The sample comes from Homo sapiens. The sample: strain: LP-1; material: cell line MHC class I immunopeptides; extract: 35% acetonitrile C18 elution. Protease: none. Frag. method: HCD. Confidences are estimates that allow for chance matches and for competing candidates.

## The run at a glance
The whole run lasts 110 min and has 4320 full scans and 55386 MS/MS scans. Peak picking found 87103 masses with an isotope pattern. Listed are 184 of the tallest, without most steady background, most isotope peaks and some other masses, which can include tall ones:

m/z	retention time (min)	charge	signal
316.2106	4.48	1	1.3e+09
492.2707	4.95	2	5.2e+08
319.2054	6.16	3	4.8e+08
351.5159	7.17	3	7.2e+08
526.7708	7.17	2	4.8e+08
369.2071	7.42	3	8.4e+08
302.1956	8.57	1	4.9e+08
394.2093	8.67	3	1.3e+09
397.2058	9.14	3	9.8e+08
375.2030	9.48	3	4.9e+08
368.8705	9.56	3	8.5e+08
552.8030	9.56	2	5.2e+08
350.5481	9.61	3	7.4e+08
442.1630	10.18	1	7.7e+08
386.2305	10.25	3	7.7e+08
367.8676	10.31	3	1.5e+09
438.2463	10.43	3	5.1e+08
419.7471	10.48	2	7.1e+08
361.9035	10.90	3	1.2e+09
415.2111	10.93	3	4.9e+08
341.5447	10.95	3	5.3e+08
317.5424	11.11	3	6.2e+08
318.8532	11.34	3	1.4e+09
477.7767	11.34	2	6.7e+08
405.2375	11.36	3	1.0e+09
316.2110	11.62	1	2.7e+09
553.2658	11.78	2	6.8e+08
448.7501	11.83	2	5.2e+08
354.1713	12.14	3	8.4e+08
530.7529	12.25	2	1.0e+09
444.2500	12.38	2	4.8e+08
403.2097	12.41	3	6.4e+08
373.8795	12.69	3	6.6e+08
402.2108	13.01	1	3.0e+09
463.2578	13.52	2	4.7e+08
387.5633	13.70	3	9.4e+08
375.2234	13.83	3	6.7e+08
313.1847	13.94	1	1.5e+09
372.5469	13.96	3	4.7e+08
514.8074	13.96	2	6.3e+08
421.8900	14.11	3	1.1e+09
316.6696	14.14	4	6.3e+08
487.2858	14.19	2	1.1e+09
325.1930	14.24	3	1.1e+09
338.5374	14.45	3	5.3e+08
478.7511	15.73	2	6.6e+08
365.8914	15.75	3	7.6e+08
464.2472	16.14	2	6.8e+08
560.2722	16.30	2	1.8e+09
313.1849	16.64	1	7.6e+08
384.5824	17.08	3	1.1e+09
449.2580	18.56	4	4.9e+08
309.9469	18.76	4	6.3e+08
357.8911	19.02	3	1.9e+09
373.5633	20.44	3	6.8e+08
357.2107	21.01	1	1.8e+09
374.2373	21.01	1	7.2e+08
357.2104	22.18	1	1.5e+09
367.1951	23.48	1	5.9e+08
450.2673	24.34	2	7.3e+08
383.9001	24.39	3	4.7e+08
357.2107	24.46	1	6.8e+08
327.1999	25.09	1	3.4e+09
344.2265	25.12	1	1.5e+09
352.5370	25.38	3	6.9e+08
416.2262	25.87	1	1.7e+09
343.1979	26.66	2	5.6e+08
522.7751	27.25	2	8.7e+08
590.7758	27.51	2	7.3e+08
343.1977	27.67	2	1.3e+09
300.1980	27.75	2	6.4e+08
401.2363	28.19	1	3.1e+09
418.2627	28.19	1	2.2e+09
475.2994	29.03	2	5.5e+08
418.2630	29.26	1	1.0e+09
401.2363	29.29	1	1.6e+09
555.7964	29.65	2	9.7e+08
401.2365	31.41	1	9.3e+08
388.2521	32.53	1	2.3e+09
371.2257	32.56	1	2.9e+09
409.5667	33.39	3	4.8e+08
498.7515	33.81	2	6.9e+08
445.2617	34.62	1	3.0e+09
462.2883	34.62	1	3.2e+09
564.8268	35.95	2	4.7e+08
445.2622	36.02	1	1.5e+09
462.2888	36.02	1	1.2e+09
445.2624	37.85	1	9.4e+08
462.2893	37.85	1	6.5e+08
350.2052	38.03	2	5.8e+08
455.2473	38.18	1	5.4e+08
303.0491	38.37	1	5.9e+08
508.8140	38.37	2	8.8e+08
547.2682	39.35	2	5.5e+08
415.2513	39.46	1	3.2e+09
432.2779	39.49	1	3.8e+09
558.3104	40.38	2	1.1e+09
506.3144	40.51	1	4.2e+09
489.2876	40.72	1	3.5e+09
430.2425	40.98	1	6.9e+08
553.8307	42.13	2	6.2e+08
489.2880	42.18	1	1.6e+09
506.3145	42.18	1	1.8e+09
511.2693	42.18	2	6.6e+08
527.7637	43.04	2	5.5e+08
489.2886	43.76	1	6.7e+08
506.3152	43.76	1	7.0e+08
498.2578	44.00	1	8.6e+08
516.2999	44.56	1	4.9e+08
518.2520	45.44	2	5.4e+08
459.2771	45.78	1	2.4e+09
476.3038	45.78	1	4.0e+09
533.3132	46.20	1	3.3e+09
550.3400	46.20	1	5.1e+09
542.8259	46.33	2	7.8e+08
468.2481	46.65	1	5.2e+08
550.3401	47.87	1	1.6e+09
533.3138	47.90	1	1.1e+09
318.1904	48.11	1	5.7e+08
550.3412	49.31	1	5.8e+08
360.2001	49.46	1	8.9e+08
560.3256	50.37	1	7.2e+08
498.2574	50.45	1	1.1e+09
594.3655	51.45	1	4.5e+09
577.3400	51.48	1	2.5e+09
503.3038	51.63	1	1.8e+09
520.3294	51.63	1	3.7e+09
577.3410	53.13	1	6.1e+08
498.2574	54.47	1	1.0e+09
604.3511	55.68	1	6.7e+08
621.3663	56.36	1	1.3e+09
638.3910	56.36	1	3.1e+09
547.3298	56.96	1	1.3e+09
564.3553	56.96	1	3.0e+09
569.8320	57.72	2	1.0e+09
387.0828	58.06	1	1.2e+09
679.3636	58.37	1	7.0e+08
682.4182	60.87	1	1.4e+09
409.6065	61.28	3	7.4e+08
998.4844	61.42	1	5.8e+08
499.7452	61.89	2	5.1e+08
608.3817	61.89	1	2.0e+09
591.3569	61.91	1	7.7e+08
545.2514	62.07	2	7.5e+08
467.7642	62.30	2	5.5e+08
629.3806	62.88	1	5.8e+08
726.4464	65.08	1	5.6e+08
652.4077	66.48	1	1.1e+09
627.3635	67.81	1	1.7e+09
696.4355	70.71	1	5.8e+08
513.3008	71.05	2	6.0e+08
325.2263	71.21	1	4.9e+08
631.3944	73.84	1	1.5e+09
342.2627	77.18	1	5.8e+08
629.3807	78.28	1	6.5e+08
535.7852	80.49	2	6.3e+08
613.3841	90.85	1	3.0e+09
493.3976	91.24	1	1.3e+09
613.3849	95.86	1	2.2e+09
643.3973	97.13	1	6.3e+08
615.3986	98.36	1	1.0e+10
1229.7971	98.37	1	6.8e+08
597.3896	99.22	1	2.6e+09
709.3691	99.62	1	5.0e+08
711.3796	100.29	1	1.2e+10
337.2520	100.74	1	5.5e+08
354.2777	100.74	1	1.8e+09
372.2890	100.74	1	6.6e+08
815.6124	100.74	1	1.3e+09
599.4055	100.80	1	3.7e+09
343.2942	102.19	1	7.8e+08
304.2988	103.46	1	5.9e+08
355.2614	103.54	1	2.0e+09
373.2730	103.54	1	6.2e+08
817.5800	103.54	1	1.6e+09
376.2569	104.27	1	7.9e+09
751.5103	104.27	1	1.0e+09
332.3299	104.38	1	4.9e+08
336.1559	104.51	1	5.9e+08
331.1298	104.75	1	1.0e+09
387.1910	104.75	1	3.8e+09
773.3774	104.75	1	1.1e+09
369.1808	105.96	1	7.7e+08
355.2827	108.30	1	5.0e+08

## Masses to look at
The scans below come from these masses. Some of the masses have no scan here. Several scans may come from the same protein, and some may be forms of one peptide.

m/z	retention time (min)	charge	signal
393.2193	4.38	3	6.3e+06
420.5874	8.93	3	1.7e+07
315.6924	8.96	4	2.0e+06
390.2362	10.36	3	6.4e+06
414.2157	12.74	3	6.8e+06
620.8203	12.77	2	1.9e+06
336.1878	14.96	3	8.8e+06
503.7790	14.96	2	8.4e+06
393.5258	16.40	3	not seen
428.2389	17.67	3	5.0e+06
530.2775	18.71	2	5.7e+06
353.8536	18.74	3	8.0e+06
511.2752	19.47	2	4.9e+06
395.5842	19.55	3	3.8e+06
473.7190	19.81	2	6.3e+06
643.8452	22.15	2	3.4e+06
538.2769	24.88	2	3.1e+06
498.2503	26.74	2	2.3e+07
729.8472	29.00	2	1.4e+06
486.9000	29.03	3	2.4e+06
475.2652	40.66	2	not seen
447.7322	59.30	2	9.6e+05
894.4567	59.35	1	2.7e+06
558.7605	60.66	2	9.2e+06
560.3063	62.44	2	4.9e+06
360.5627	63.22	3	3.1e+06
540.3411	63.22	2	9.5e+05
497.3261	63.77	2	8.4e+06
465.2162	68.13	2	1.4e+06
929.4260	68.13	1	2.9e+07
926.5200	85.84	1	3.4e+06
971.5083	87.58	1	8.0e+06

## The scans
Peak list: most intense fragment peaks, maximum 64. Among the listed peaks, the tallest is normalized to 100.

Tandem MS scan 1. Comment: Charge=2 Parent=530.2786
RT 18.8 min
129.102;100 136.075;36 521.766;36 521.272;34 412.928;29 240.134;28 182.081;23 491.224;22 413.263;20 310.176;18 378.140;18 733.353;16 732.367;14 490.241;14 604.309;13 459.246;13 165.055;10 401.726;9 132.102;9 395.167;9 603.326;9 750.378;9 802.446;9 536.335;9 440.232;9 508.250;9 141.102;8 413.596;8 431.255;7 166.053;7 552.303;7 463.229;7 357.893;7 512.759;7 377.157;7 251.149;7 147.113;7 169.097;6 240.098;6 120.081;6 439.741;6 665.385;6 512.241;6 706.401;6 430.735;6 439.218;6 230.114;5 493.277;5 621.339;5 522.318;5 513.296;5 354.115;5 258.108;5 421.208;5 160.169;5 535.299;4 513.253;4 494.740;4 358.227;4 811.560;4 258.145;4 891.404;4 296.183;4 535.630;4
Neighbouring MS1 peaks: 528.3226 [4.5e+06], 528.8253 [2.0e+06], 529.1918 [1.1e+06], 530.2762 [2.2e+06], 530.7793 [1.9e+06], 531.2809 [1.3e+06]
Peak annotations: 182.08 (y1 +Y), 310.18 (y2 +K), 439.22 (y3 +E), 552.30 (y4 +I), 665.39 (y5 +L), 802.45 (y6 +H), 401.73 (y6++), 258.11 (b2 +QE), 395.17 (b3 +H), 508.25 (b4 +L), 621.34 (b5 +I), 750.38 (b6 +E), 439.74 (b7++ +K), 421.21 (y3-H2O), 240.10 (b2-H2O), 377.16 (b3-H2O), 378.14 (b3-NH3), 490.24 (b4-H2O), 491.22 (b4-NH3), 603.33 (b5-H2O), 604.31 (b5-NH3), 732.37 (b6-H2O), 733.35 (b6-NH3), 430.74 (b7-H2O++), 230.11 (a2), 521.27 (precursor-H2O++), 521.77 (precursor-NH3++), 240.13 (internal EK-H2O), 251.15 (internal HL), 258.15 (internal EK), 493.28 (internal EHLI), 136.08 (Imm-Y)
Candidates, best first:
#1 QEHLIEKY, high, 99%

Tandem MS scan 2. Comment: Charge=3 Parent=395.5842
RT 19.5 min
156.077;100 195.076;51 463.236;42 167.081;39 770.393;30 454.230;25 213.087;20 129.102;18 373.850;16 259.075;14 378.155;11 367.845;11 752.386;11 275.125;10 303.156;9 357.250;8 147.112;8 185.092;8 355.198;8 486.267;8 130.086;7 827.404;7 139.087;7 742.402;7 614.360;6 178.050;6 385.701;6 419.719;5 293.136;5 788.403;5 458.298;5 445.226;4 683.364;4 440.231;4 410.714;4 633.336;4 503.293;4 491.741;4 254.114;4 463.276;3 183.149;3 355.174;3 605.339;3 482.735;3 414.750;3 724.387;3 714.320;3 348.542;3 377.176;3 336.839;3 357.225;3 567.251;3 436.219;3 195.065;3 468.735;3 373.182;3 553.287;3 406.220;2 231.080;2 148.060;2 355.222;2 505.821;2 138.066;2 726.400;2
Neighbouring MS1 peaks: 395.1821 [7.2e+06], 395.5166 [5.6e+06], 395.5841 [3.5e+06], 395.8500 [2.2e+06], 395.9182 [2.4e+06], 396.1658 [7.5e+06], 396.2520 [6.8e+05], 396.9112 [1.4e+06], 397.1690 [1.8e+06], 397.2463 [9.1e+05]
Peak annotations: 147.11 (y1 +K), 357.25 (y3 +PL), 458.30 (y4 +T), 357.23 (b3 +RLS), 486.27 (b4 +E), 614.36 (b5 +K), 414.75 (b7++ +IT), 463.28 (b8++ +P), 129.10 (y1-H2O), 130.09 (y1-NH3), 355.22 (b6-H2O++)
Candidates, best first:
#1 RLSEKITPLK, fairly high, 90%

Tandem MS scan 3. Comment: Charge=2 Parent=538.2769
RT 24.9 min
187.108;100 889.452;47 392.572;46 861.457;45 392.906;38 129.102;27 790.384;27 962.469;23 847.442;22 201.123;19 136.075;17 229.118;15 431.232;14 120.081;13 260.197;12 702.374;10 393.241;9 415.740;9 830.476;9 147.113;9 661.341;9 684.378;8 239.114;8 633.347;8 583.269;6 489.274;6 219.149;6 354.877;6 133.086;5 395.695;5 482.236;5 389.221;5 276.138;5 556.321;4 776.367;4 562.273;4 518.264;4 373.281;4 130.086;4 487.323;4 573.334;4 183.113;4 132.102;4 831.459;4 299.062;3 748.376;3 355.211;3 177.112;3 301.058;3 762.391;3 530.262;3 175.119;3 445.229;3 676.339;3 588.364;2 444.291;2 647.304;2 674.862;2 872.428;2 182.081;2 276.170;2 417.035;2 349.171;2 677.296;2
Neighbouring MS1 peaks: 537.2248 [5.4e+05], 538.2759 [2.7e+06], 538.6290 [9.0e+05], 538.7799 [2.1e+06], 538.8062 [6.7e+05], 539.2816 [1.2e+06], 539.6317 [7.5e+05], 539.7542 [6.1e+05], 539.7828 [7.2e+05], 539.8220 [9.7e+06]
Peak annotations: 187.11 (y2 +PA), 556.32 (y5 +RNV), 684.38 (y6 +Q), 847.44 (y7 +Y), 962.47 (y8 +D), 229.12 (b2 +ID), 676.34 (b5 +YQR), 790.38 (b6 +N), 395.70 (b6++), 889.45 (b7 +V), 445.23 (b7++), 872.43 (b7-NH3), 201.12 (a2), 762.39 (a6), 861.46 (a7), 562.27 (internal YQRN), 136.08 (Imm-Y)
Candidates, best first:
#1 IDYQRNVPA, fairly high, 90%

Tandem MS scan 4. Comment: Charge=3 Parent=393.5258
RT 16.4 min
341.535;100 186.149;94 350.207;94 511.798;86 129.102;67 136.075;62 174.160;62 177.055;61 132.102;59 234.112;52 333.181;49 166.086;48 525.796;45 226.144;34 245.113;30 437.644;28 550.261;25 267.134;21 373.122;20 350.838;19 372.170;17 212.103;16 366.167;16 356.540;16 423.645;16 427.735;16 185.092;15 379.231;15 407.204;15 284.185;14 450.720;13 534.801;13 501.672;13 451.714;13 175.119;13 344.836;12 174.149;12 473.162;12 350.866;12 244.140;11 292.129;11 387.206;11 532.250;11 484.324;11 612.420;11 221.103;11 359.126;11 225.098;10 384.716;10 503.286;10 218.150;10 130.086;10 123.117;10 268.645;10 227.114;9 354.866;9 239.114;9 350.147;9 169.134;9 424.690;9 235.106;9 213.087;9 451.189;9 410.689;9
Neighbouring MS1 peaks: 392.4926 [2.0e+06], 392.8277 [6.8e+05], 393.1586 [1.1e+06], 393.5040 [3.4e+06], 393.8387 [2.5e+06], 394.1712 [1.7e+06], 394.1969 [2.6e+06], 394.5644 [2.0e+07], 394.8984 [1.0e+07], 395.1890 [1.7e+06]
Peak annotations: nothing assigned
Candidates, best first: unassigned

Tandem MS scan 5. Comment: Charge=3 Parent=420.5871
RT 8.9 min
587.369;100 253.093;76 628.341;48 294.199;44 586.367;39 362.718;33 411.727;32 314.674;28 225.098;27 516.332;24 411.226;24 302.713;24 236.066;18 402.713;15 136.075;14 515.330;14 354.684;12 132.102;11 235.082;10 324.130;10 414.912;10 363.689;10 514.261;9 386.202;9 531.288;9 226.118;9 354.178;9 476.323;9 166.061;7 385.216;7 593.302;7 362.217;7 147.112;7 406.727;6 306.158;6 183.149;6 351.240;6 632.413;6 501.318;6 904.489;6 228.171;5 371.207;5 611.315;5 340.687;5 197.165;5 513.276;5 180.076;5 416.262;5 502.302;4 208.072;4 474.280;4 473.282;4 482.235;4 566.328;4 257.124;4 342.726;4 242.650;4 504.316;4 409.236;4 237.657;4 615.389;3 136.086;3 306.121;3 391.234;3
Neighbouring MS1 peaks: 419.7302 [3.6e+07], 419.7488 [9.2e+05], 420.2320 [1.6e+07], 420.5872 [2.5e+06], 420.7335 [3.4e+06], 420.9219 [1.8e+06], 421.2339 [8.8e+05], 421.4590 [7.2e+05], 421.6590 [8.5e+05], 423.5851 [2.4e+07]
Peak annotations: 147.11 (y1 +K), 531.29 (y4 +QQQ), 628.34 (y5 +P), 314.67 (y5++), 904.49 (y7 +YL), 566.33 (y9++ +VK), 228.17 (b2 +KV), 632.41 (b5 +KYL), 385.22 (y3-H2O), 386.20 (y3-NH3), 513.28 (y4-H2O), 514.26 (y4-NH3), 611.32 (y5-NH3), 306.16 (y5-NH3++), 501.32 (b4-H2O), 502.30 (b4-NH3), 615.39 (b5-NH3), 414.91 (precursor-NH3+++), 354.18 (internal PQQ), 391.23 (internal VKY), 482.24 (internal PQQQ), 504.32 (internal VKYL), 136.08 (Imm-Y)
Candidates, best first:
#1 KVKYLPQQQK, high, 99%

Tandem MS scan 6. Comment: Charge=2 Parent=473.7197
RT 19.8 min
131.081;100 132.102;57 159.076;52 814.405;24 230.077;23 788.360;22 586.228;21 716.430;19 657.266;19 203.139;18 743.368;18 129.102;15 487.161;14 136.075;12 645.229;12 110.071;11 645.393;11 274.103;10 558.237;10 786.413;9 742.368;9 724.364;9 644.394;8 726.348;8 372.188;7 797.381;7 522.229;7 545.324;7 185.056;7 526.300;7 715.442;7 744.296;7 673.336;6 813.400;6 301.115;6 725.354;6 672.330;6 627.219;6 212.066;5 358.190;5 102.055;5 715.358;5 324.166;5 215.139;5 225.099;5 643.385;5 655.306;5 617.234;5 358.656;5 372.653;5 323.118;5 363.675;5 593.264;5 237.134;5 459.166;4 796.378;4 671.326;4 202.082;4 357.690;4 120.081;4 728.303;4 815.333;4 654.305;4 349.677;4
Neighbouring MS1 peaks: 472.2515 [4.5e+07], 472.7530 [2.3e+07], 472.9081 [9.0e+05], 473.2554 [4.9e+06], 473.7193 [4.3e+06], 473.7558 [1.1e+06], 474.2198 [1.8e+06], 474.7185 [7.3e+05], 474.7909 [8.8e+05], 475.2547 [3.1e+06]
Peak annotations: 132.10 (y1 +L), 203.14 (y2 +A), 526.30 (y5 +SHV), 673.34 (y6 +M[Oxidation]), 788.36 (y7 +D), 159.08 (b2 +SA), 274.10 (b3 +D), 645.23 (b6 +M[Oxidation]SH), 323.12 (b6++), 744.30 (b7 +V), 372.65 (b7++), 815.33 (b8 +A), 724.36 (y7-CH4SO), 627.22 (b6-H2O), 131.08 (a2), 617.23 (a6), 225.10 (internal SH), 237.13 (internal HV), 324.17 (internal SHV), 487.16 (internal DM[Oxidation]SH), 110.07 (Imm-H)
Candidates, best first:
#1 SADM[Oxidation]SHVAL, high, 99%

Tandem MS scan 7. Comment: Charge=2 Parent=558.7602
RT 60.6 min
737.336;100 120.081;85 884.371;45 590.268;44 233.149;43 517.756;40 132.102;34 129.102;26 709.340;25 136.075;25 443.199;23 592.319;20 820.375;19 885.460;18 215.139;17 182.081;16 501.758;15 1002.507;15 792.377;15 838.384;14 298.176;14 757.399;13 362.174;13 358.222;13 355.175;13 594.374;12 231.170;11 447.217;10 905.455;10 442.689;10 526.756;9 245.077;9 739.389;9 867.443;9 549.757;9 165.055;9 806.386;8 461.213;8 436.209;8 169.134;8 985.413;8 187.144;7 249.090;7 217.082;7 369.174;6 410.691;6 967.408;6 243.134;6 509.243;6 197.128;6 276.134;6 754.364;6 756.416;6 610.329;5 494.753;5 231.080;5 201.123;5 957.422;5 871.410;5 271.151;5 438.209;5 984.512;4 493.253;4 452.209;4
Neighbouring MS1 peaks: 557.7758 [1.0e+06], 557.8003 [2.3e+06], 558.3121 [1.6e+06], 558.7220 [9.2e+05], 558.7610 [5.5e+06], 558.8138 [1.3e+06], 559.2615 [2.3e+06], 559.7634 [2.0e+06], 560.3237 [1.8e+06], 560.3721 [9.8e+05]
Peak annotations: 132.10 (y1 +L), 233.15 (y2 +T), 271.15 (b2 +NR), 443.20 (b4 +GD), 590.27 (b5 +F), 737.34 (b6 +F), 369.17 (b6++), 884.37 (b7 +M[Oxidation]), 442.69 (b7++), 985.41 (b8 +T), 215.14 (y2-H2O), 362.17 (y3-H2O), 509.24 (y4-H2O), 820.38 (b7-CH4SO), 967.41 (b8-H2O), 709.34 (a6), 957.42 (a8), 549.76 (precursor-H2O++), 231.08 (internal M[Oxidation]T-H2O), 249.09 (internal M[Oxidation]T), 120.08 (Imm-F)
Candidates, best first:
#1 NRGDFFM[Oxidation]TL, high, 99%

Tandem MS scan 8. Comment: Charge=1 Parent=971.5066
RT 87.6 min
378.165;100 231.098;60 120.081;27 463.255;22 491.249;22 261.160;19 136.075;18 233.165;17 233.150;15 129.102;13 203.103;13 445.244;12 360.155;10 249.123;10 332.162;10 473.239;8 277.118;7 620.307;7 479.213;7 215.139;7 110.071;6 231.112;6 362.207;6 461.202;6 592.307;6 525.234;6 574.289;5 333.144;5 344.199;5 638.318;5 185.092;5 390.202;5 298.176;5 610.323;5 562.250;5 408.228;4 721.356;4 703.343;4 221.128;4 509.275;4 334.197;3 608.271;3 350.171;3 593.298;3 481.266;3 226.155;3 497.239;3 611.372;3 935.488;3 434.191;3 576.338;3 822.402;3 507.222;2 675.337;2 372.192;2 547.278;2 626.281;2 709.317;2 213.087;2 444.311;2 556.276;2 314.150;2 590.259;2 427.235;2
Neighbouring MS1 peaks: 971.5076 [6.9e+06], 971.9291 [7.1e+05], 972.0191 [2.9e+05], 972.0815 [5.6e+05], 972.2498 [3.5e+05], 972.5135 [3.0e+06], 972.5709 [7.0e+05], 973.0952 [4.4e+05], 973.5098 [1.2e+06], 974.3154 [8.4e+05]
Peak annotations: 233.15 (y2 +TI), 334.20 (y3 +T), 481.27 (y4 +F), 231.10 (b2 +TE), 378.17 (b3 +F), 491.25 (b4 +I), 638.32 (b5 +F), 215.14 (y2-H2O), 463.26 (y4-H2O), 576.34 (y5-H2O), 473.24 (b4-H2O), 620.31 (b5-H2O), 721.36 (b6-H2O), 822.40 (b7-H2O), 203.10 (a2), 350.17 (a3), 610.32 (a5), 221.13 (internal FT-CO), 231.11 (internal FT-H2O), 233.17 (internal FI-CO), 249.12 (internal FT), 261.16 (internal FI), 277.12 (internal EF), 344.20 (internal IFT-H2O), 362.21 (internal IFT), 372.19 (internal EFI-H2O), 390.20 (internal EFI), 408.23 (internal FIF), 509.28 (internal FIFT), 120.08 (Imm-F)
Candidates, best first:
#1 TEFIFTTI, high, 99%

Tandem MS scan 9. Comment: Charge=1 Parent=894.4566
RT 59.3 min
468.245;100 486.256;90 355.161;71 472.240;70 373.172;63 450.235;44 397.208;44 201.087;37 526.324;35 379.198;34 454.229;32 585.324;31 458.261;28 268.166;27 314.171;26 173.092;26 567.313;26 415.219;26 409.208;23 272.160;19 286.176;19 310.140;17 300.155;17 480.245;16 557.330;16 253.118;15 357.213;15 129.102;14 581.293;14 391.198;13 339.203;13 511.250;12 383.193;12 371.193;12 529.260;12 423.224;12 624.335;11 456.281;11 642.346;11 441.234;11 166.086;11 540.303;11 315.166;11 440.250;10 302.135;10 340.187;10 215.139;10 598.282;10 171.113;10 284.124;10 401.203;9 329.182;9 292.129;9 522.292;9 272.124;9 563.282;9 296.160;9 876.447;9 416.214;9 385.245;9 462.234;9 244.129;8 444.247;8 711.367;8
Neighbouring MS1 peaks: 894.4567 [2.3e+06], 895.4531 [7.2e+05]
Peak annotations: 166.09 (y1 +F), 253.12 (y2 +S), 310.14 (y3 +G), 409.21 (y4 +V), 480.25 (y5 +A), 581.29 (y6 +T), 201.09 (b2 +EA), 314.17 (b3 +I), 415.22 (b4 +T), 486.26 (b5 +A), 585.32 (b6 +V), 642.35 (b7 +G), 292.13 (y3-H2O), 391.20 (y4-H2O), 462.23 (y5-H2O), 563.28 (y6-H2O), 397.21 (b4-H2O), 468.25 (b5-H2O), 567.31 (b6-H2O), 624.34 (b7-H2O), 711.37 (b8-H2O), 173.09 (a2), 286.18 (a3), 458.26 (a5), 557.33 (a6), 876.45 (precursor-H2O), 171.11 (internal AV), 215.14 (internal IT), 244.13 (internal VGS), 272.16 (internal TAV), 315.17 (internal AVGS), 329.18 (internal TAVG), 357.21 (internal AITA), 385.25 (internal ITAV)
Candidates, best first:
#1 EAITAVGSF, high, 99%

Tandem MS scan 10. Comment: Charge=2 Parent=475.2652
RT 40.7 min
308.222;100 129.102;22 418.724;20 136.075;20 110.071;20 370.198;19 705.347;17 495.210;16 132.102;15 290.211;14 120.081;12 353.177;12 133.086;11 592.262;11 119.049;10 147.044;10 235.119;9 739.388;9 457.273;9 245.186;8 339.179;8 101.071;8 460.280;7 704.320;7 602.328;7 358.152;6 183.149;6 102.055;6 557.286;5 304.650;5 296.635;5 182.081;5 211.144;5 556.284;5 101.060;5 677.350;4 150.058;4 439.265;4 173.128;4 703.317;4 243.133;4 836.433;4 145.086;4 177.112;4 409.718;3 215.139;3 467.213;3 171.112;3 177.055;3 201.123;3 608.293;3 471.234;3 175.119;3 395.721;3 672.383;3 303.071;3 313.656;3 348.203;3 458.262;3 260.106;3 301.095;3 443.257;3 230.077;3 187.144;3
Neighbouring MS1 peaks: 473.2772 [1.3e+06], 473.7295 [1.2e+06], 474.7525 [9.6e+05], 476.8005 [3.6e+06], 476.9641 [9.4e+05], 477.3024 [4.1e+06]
Peak annotations: 132.10 (y1 +L), 245.19 (y2 +I), 439.27 (y4 +GH), 602.33 (y5 +Y), 739.39 (y6 +H), 370.20 (y6++), 836.43 (y7 +P), 418.72 (y7++), 211.14 (b2 +LP), 348.20 (b3 +H), 705.35 (b6 +YGH), 353.18 (b6++), 409.72 (b7++ +I), 183.15 (a2), 677.35 (a6), 358.15 (internal HYG), 471.23 (internal YGHI), 495.21 (internal HYGH), 592.26 (internal PHYGH), 110.07 (Imm-H), 136.08 (Imm-Y)
Candidates, best first:
#1 LPHYGHIL, high, 99%

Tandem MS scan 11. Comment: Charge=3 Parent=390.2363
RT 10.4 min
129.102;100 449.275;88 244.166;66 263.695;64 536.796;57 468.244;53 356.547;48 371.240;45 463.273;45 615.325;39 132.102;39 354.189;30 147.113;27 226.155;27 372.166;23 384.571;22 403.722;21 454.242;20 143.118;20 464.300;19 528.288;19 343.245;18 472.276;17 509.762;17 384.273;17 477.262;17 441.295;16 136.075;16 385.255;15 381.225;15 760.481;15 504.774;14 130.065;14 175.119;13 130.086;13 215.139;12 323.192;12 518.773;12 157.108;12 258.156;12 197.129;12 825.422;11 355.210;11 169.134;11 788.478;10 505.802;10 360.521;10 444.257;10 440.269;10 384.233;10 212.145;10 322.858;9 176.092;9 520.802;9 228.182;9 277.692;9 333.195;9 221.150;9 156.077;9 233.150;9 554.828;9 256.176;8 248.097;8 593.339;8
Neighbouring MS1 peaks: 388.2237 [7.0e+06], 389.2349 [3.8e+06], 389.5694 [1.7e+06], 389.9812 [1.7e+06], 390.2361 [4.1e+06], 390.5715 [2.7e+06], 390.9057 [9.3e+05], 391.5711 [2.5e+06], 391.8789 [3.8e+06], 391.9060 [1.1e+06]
Peak annotations: 147.11 (y1 +K), 244.17 (y2 +P), 381.23 (y3 +H), 528.29 (y4 +F), 615.33 (y5 +S), 256.18 (b2 +RV), 384.27 (b3 +K), 441.30 (b4 +G), 221.15 (b4++), 277.69 (b5++ +L), 788.48 (b7 +SF), 463.27 (b8++ +H), 129.10 (y1-H2O), 130.09 (y1-NH3), 226.16 (y2-H2O), 212.15 (b4-H2O++), 228.18 (a2), 760.48 (a7), 384.23 (precursor-H2O+++), 372.17 (internal SFH)
Candidates, best first:
#1 RVKGLSFHPK, high, 99%

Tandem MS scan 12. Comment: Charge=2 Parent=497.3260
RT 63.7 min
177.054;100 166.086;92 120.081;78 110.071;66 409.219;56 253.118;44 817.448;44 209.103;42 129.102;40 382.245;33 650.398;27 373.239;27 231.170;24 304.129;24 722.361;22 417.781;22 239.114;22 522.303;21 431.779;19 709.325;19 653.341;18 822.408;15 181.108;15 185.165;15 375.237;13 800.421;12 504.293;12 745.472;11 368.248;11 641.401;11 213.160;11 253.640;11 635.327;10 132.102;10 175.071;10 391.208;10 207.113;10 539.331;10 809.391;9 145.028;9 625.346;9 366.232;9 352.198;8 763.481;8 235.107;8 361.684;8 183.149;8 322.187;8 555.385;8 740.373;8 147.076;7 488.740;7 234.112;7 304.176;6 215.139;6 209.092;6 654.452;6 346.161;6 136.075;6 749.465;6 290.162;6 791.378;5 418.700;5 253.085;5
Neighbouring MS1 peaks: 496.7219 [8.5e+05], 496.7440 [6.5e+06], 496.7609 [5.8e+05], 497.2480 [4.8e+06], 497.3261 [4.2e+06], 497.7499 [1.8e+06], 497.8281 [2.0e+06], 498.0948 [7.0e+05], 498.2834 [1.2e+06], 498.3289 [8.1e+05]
Peak annotations: 132.10 (y1 +L), 231.17 (y2 +V), 209.10 (b2 +HA), 322.19 (b3 +L), 409.22 (b4 +S), 522.30 (b5 +L), 650.40 (b6 +K), 763.48 (b7 +I), 382.25 (b7++), 431.78 (b8++ +V), 213.16 (y2-H2O), 654.45 (y6-H2O), 304.18 (b3-H2O), 391.21 (b4-H2O), 504.29 (b5-H2O), 745.47 (b7-H2O), 373.24 (b7-H2O++), 181.11 (a2), 110.07 (Imm-H)
Candidates, best first:
#1 HALSLKIVL, high, 99%

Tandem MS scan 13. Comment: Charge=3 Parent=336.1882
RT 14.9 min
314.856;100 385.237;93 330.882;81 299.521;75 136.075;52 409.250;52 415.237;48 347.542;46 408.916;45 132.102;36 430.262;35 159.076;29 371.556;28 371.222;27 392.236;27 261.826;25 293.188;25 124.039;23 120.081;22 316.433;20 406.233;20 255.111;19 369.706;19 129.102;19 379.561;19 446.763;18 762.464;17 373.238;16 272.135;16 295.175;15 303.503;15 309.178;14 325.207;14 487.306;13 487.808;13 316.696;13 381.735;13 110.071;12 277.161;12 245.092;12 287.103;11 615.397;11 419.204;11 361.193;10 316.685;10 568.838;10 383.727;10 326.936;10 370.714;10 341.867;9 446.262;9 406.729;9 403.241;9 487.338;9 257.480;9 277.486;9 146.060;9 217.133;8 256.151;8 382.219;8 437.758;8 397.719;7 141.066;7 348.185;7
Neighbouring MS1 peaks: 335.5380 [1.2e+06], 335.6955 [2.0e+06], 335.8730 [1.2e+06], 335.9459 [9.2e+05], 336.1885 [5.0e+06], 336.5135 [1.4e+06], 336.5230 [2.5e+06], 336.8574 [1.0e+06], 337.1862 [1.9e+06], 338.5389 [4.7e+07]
Peak annotations: 132.10 (y1 +L), 487.31 (y4 +RQA), 615.40 (y5 +K), 762.46 (y6 +F), 381.74 (y6++), 430.26 (y7++ +P), 245.09 (b2 +M[Oxidation]P), 314.86 (precursor-CH4SO+++), 120.08 (Imm-F)
Candidates, best first:
#1 M[Oxidation]PFKRQAL, fairly high, 90%

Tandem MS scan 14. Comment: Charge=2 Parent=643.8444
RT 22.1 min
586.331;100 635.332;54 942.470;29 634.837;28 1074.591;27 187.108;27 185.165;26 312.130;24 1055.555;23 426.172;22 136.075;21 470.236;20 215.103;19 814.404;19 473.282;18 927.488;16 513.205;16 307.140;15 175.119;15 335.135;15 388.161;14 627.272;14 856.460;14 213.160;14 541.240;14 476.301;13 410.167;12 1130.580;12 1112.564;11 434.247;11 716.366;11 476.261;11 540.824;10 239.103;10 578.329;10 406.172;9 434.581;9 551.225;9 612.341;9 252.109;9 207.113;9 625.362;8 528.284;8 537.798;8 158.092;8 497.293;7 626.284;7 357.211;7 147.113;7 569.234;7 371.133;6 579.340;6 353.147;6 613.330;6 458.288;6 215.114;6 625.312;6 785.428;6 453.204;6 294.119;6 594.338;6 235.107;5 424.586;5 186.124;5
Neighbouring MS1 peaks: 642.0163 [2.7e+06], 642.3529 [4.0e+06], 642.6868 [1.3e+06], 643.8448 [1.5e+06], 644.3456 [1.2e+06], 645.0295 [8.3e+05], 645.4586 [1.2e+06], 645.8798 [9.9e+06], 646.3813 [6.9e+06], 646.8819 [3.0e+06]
Peak annotations: 175.12 (y1 +R), 473.28 (y4 +IQG), 716.37 (y6 +NE), 586.33 (y10++), 215.10 (b2 +DV), 814.40 (b7), 927.49 (b8 +I), 1055.56 (b9 +Q), 1112.56 (b10 +G), 158.09 (y1-NH3), 215.11 (y2-NH3), 942.47 (y8-NH3), 187.11 (a2), 634.84 (precursor-H2O++), 635.33 (precursor-NH3++), 185.17 (internal VI-CO), 213.16 (internal VI)
Candidates, best first:
#1 DVISRNEIQGR, high, 99%

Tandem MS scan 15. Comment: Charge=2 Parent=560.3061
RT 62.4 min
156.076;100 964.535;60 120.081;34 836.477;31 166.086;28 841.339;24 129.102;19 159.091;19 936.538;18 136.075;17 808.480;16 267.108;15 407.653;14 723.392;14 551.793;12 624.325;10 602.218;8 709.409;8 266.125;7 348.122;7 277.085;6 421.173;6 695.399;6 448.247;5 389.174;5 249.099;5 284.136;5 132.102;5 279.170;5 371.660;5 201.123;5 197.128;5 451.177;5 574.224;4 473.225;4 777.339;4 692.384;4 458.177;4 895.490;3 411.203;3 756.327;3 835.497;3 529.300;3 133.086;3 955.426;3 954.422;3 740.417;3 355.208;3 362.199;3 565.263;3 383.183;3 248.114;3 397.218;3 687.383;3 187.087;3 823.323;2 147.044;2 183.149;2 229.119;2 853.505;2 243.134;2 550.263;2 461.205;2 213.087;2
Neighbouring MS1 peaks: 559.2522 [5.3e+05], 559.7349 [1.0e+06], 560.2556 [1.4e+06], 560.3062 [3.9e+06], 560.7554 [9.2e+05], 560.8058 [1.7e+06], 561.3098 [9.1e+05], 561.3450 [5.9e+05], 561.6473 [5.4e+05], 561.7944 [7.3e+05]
Peak annotations: 156.08 (y1 +H), 284.14 (y2 +Q), 397.22 (y3 +I), 709.41 (y6 +GRV), 355.21 (y6++), 895.49 (y7 +W), 448.25 (y7++), 411.20 (b3 +[Gln->pyro-Glu]-QLW), 624.33 (b5 +GR), 723.39 (b6 +V), 362.20 (b6++), 836.48 (b7 +I), 964.54 (b8 +Q), 266.13 (y2-H2O), 267.11 (y2-NH3), 692.38 (y6-NH3), 197.13 (a2), 695.40 (a6), 808.48 (a7), 936.54 (a8), 551.79 (precursor-NH3++), 159.09 (Imm-W)
Candidates, best first:
#1 [Gln->pyro-Glu]-QLWGRVIQH, high, 99%

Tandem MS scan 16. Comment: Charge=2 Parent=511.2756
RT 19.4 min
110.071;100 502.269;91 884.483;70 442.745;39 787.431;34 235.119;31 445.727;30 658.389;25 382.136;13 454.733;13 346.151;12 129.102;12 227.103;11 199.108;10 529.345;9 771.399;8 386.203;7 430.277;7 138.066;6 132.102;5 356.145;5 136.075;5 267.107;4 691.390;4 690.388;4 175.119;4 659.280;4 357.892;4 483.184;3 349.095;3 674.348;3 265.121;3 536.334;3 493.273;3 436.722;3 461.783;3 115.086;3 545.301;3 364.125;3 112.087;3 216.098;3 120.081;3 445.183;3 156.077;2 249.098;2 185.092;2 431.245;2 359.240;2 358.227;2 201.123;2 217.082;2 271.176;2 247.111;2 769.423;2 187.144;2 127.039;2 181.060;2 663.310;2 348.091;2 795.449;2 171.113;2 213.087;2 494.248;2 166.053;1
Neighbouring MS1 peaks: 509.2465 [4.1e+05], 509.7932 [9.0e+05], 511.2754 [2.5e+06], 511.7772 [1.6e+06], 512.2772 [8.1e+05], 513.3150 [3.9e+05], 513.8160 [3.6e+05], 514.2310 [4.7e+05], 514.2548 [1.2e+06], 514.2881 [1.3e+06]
Peak annotations: 132.10 (y1 +L), 359.24 (y3 +AR), 430.28 (y4 +A), 529.35 (y5 +V), 658.39 (y6 +E), 787.43 (y7 +E), 884.48 (y8 +P), 442.75 (y8++), 235.12 (b2 +HP), 663.31 (b6), 445.73 (b8++ +AR), 271.18 (y2-NH3), 769.42 (y7-H2O), 346.15 (b3-H2O), 436.72 (b8-H2O++), 502.27 (precursor-H2O++), 171.11 (internal VA), 199.11 (internal PE-CO), 227.10 (internal PE), 356.15 (internal PEE), 110.07 (Imm-H), 112.09 (Imm-R-NH3)
Candidates, best first:
#1 HPEEVAARL, high, 99%

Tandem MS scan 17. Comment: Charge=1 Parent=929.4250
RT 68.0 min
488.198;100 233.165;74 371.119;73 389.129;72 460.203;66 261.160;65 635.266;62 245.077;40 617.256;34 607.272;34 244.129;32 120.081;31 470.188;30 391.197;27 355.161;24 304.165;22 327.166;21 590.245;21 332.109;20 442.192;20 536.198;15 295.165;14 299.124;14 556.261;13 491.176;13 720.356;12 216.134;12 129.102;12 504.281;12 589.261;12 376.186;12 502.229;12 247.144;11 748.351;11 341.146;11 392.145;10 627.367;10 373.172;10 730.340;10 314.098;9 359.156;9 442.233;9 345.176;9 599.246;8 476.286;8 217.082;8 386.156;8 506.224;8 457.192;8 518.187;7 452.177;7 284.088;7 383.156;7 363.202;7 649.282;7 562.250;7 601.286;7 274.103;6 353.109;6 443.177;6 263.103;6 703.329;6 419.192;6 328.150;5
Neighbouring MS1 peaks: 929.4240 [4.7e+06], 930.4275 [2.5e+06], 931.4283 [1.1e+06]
Peak annotations: 295.17 (y2 +IY), 442.23 (y3 +F), 245.08 (b2 +DE), 332.11 (b3 +S), 389.13 (b4 +G), 488.20 (b5 +V), 635.27 (b6 +F), 748.35 (b7 +I), 371.12 (b4-H2O), 470.19 (b5-H2O), 617.26 (b6-H2O), 730.34 (b7-H2O), 217.08 (a2), 460.20 (a5), 607.27 (a6), 720.36 (a7), 233.17 (internal FI-CO), 244.13 (internal SGV), 247.14 (internal VF), 261.16 (internal FI), 274.10 (internal ESG), 304.17 (internal GVF), 373.17 (internal ESGV), 391.20 (internal SGVF), 120.08 (Imm-F)
Candidates, best first:
#1 DESGVFIY, high, 99%

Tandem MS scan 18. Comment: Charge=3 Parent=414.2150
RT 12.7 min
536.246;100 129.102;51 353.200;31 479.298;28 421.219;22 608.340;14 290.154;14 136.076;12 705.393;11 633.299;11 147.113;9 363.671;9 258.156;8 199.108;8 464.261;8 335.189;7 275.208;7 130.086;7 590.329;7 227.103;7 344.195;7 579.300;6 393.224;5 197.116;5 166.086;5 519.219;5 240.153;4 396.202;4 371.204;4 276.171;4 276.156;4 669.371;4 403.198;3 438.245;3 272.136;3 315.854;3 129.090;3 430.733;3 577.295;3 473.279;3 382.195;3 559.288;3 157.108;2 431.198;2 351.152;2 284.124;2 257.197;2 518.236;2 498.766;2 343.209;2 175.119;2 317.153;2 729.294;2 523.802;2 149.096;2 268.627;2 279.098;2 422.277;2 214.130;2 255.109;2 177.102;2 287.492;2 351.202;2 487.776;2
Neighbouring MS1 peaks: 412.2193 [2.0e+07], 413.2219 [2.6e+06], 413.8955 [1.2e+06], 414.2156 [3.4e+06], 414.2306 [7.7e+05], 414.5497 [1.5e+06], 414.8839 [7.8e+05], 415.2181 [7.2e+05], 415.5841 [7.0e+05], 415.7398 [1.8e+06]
Peak annotations: 147.11 (y1 +K), 275.21 (y2 +K), 422.28 (y3 +F), 479.30 (y4 +G), 240.15 (y4++), 608.34 (y5 +E), 705.39 (y6 +P), 353.20 (y6++), 258.16 (b2 +RT), 421.22 (b3 +Y), 536.25 (b4 +D), 268.63 (b4++), 633.30 (b5 +P), 317.15 (b5++), 129.10 (y1-H2O), 130.09 (y1-NH3), 257.20 (y2-H2O), 590.33 (y5-H2O), 344.20 (y6-H2O++), 518.24 (b4-H2O), 519.22 (b4-NH3), 393.22 (a3), 199.11 (internal PE-CO), 227.10 (internal PE), 276.17 (internal FK), 279.10 (internal YD), 284.12 (internal PEG), 559.29 (internal PEGFK), 136.08 (Imm-Y)
Candidates, best first:
#1 RTYDPEGFKK, high, 99%

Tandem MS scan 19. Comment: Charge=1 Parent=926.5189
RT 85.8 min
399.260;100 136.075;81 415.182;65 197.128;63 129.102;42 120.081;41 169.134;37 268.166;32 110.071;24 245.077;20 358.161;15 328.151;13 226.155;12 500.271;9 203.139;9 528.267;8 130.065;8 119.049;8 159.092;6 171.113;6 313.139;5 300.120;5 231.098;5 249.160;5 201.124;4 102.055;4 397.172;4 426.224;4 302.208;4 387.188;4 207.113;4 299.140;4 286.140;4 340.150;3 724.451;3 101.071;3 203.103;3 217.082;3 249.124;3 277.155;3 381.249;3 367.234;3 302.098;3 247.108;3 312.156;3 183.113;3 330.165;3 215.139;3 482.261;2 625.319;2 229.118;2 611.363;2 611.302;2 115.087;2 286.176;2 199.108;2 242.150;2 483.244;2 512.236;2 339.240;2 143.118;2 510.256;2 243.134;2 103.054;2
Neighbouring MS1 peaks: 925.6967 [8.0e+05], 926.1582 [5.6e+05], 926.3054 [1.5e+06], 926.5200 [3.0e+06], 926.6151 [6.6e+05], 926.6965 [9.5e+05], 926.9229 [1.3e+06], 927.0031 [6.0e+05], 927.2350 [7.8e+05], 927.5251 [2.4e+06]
Peak annotations: 203.14 (y2 +AL), 302.21 (y3 +V), 399.26 (y4 +P), 245.08 (b2 +DE), 358.16 (b3 +I), 415.18 (b4 +G), 528.27 (b5 +I), 625.32 (b6 +P), 381.25 (y4-H2O), 397.17 (b4-H2O), 510.26 (b5-H2O), 217.08 (a2), 330.17 (a3), 387.19 (a4), 500.27 (a5), 268.17 (internal GIP), 367.23 (internal GIPV), 102.06 (Imm-E)
Candidates, best first:
#1 DEIGIPVAL, fairly high, 95%

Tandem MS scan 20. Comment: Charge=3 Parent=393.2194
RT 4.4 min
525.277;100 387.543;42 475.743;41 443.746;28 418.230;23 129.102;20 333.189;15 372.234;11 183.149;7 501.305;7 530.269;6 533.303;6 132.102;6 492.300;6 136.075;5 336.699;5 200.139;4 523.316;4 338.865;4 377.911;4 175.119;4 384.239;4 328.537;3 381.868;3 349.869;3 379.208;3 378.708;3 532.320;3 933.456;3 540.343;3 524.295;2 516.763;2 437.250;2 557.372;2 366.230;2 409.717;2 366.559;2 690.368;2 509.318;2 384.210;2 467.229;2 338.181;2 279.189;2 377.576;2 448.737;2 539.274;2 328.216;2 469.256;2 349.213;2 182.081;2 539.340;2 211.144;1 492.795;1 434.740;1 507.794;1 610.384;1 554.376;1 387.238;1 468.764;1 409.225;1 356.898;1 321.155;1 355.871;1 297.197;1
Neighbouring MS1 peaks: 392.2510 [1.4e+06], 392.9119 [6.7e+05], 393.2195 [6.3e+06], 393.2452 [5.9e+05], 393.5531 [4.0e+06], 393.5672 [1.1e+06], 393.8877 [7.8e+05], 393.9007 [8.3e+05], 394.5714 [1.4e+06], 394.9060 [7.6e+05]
Peak annotations: 182.08 (y1 +Y), 338.18 (y2 +R), 437.25 (y3 +V), 418.23 (y6++ +QNR), 475.74 (y7++ +D), 525.28 (y8++ +V), 321.16 (y2-NH3), 690.37 (y5-NH3), 409.72 (y6-NH3++), 933.46 (y7-NH3), 467.23 (y7-NH3++), 516.76 (y8-NH3++), 211.14 (b2-NH3), 387.54 (precursor-NH3+++), 136.08 (Imm-Y)
Candidates, best first:
#1 KVDQNRVRY, high, 99%

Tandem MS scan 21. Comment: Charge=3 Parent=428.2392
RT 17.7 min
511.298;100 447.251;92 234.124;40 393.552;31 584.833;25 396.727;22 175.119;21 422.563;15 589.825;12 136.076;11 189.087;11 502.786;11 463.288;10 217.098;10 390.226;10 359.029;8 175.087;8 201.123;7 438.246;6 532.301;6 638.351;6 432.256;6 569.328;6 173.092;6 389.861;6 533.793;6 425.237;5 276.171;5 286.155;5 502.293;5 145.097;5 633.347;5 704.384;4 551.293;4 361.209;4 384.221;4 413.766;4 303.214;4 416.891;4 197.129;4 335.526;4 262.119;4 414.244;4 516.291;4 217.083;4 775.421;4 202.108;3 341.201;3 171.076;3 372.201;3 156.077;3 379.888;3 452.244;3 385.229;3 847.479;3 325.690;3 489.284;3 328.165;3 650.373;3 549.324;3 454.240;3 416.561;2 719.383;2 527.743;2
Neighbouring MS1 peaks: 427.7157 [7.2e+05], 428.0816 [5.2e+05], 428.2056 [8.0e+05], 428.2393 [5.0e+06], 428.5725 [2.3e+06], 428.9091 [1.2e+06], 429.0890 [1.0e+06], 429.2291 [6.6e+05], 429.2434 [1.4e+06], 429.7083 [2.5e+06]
Peak annotations: 175.12 (y1 +R), 549.32 (y4 +FAR), 650.37 (y5 +T), 325.69 (y5++), 361.21 (y6++ +A), 396.73 (y7++ +A), 447.25 (y8++ +T), 511.30 (y9++ +K), 341.20 (y9+++), 584.83 (y10++ +F), 390.23 (y10+++), 262.12 (b2 +NF), 385.23 (y3-NH3), 532.30 (y4-NH3), 704.38 (y6-NH3), 775.42 (y7-NH3), 438.25 (y8-H2O++), 502.29 (y9-H2O++), 502.79 (y9-NH3++), 372.20 (b3-H2O), 234.12 (a2), 422.56 (precursor-NH3+++), 145.10 (internal TA-CO), 173.09 (internal TA), 276.17 (internal FK)
Candidates, best first:
#1 NFKTAATFARR, high, 99%

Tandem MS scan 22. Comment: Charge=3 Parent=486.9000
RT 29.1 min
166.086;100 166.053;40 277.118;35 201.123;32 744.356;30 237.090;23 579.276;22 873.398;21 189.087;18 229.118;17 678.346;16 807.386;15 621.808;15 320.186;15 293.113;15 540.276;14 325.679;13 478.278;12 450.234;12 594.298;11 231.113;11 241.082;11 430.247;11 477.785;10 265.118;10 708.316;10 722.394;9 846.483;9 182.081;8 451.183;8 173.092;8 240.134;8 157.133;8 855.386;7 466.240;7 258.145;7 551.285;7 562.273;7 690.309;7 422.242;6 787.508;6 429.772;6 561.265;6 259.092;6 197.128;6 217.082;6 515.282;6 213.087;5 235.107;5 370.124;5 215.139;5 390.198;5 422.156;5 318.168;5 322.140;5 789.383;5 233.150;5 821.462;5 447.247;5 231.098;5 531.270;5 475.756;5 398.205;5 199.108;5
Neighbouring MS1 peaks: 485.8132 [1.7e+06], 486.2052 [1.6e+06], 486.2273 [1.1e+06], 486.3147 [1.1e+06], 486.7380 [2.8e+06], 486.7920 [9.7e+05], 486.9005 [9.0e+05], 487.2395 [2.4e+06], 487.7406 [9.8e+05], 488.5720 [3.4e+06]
Peak annotations: 182.08 (y1 +Y), 466.24 (y4 +AGR), 594.30 (y5 +Q), 722.39 (y6 +K), 821.46 (y7 +V), 475.76 (y8++ +E), 540.28 (y9++ +E), 621.81 (y10++ +Y), 217.08 (b2 +DT), 531.27 (y9-H2O++), 189.09 (a2)
Candidates, best first:
#1 DTYEEVKQAGRY, fairly high, 90%

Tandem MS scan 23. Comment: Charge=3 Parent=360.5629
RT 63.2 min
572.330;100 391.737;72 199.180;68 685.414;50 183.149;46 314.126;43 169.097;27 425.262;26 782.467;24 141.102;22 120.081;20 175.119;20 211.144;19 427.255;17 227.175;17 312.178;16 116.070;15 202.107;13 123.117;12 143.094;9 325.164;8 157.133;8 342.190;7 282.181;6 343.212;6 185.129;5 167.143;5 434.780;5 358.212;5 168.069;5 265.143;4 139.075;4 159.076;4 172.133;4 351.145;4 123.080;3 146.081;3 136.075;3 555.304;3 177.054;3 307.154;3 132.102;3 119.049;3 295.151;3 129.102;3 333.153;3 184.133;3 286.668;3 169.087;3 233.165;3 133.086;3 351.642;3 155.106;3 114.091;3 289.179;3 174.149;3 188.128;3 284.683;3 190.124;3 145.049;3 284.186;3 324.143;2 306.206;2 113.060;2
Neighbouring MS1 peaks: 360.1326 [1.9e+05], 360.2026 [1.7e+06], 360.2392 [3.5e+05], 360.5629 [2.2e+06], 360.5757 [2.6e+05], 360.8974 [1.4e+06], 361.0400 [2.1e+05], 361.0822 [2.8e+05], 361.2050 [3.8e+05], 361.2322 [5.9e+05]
Peak annotations: 175.12 (y1 +R), 312.18 (y2 +H), 425.26 (y3 +L), 572.33 (y4 +F), 286.67 (y4++), 685.41 (y5 +I), 343.21 (y5++), 782.47 (y6 +P), 391.74 (y6++), 427.26 (y7++ +A), 227.18 (b2 +LI), 295.15 (y2-NH3), 555.30 (y4-NH3), 199.18 (a2), 141.10 (internal AP-CO), 157.13 (internal IA-CO), 169.10 (internal AP), 183.15 (internal PI-CO), 185.13 (internal IA), 211.14 (internal PI), 282.18 (internal IAP), 358.21 (internal PIF), 120.08 (Imm-F)
Candidates, best first:
#1 LIAPIFLHR, high, 99%

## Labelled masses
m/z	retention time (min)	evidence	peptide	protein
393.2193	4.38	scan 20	KVDQNRVRY	NUP155
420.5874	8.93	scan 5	KVKYLPQQQK	PARP4
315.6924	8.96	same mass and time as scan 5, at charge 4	KVKYLPQQQK	PARP4
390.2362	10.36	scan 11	RVKGLSFHPK	COPA
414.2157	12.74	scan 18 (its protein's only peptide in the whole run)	RTYDPEGFKK	NUDT10 (or a close relative) (rests on one peptide)
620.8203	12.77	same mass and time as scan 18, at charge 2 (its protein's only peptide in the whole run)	RTYDPEGFKK	NUDT10 (or a close relative) (rests on one peptide)
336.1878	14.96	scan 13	M[Oxidation]PFKRQAL	HNRNPLL
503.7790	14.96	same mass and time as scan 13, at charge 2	M[Oxidation]PFKRQAL	HNRNPLL
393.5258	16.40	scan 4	not assigned	-
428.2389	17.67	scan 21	NFKTAATFARR	COPA
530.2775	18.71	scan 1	QEHLIEKY	XPO1
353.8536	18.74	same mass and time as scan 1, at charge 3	QEHLIEKY	XPO1
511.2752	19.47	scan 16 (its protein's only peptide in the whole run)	HPEEVAARL	RAVER2 (rests on one peptide)
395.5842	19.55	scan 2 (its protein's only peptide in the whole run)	RLSEKITPLK	TIPARP (rests on one peptide)
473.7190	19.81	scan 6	SADM[Oxidation]SHVAL	COPA
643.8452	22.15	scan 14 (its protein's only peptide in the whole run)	DVISRNEIQGR	NKRF (rests on one peptide)
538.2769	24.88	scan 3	IDYQRNVPA	XPO1
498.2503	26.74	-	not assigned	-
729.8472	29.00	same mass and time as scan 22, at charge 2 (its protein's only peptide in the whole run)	DTYEEVKQAGRY	PCYT2 (rests on one peptide)
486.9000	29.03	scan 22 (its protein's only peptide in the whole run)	DTYEEVKQAGRY	PCYT2 (rests on one peptide)
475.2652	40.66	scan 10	LPHYGHIL	IARS1
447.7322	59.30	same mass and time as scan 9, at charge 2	EAITAVGSF	ANAPC4
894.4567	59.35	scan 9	EAITAVGSF	ANAPC4
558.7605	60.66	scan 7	NRGDFFM[Oxidation]TL	VPS16
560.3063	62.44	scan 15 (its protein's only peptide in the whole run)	[Gln->pyro-Glu]-QLWGRVIQH	ZGRF1 (rests on one peptide)
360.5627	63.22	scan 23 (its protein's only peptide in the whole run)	LIAPIFLHR	SUZ12 (rests on one peptide)
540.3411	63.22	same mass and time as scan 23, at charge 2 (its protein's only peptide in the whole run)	LIAPIFLHR	SUZ12 (rests on one peptide)
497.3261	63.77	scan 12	HALSLKIVL	NUP155
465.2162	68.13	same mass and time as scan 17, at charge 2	DESGVFIY	COPA
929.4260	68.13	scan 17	DESGVFIY	COPA
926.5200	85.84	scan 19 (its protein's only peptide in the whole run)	DEIGIPVAL	SPPL2B (rests on one peptide)
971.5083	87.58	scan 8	TEFIFTTI	IARS1

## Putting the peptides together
- Scans 1 and 3: 2 peptides of Exportin-1 (XPO1, O14980). These scans cover residues 650-657 and 786-794 of its 1071 residues.
- Scans 6, 11, 17 and 21: 4 peptides of Coatomer subunit alpha (COPA, P53621). These scans cover residues 11-20, 497-505, 536-543 and 1117-1127 of its 1224 residues.
- Scans 8 and 10: 2 peptides of Isoleucine--tRNA ligase, cytoplasmic (IARS1, P41252). These scans cover residues 53-60 and 1030-1037 of its 1262 residues.
- Scans 12 and 20: 2 peptides of Nuclear pore complex protein Nup155 (NUP155, O75694). These scans cover residues 1069-1077 and 1242-1250 of its 1391 residues.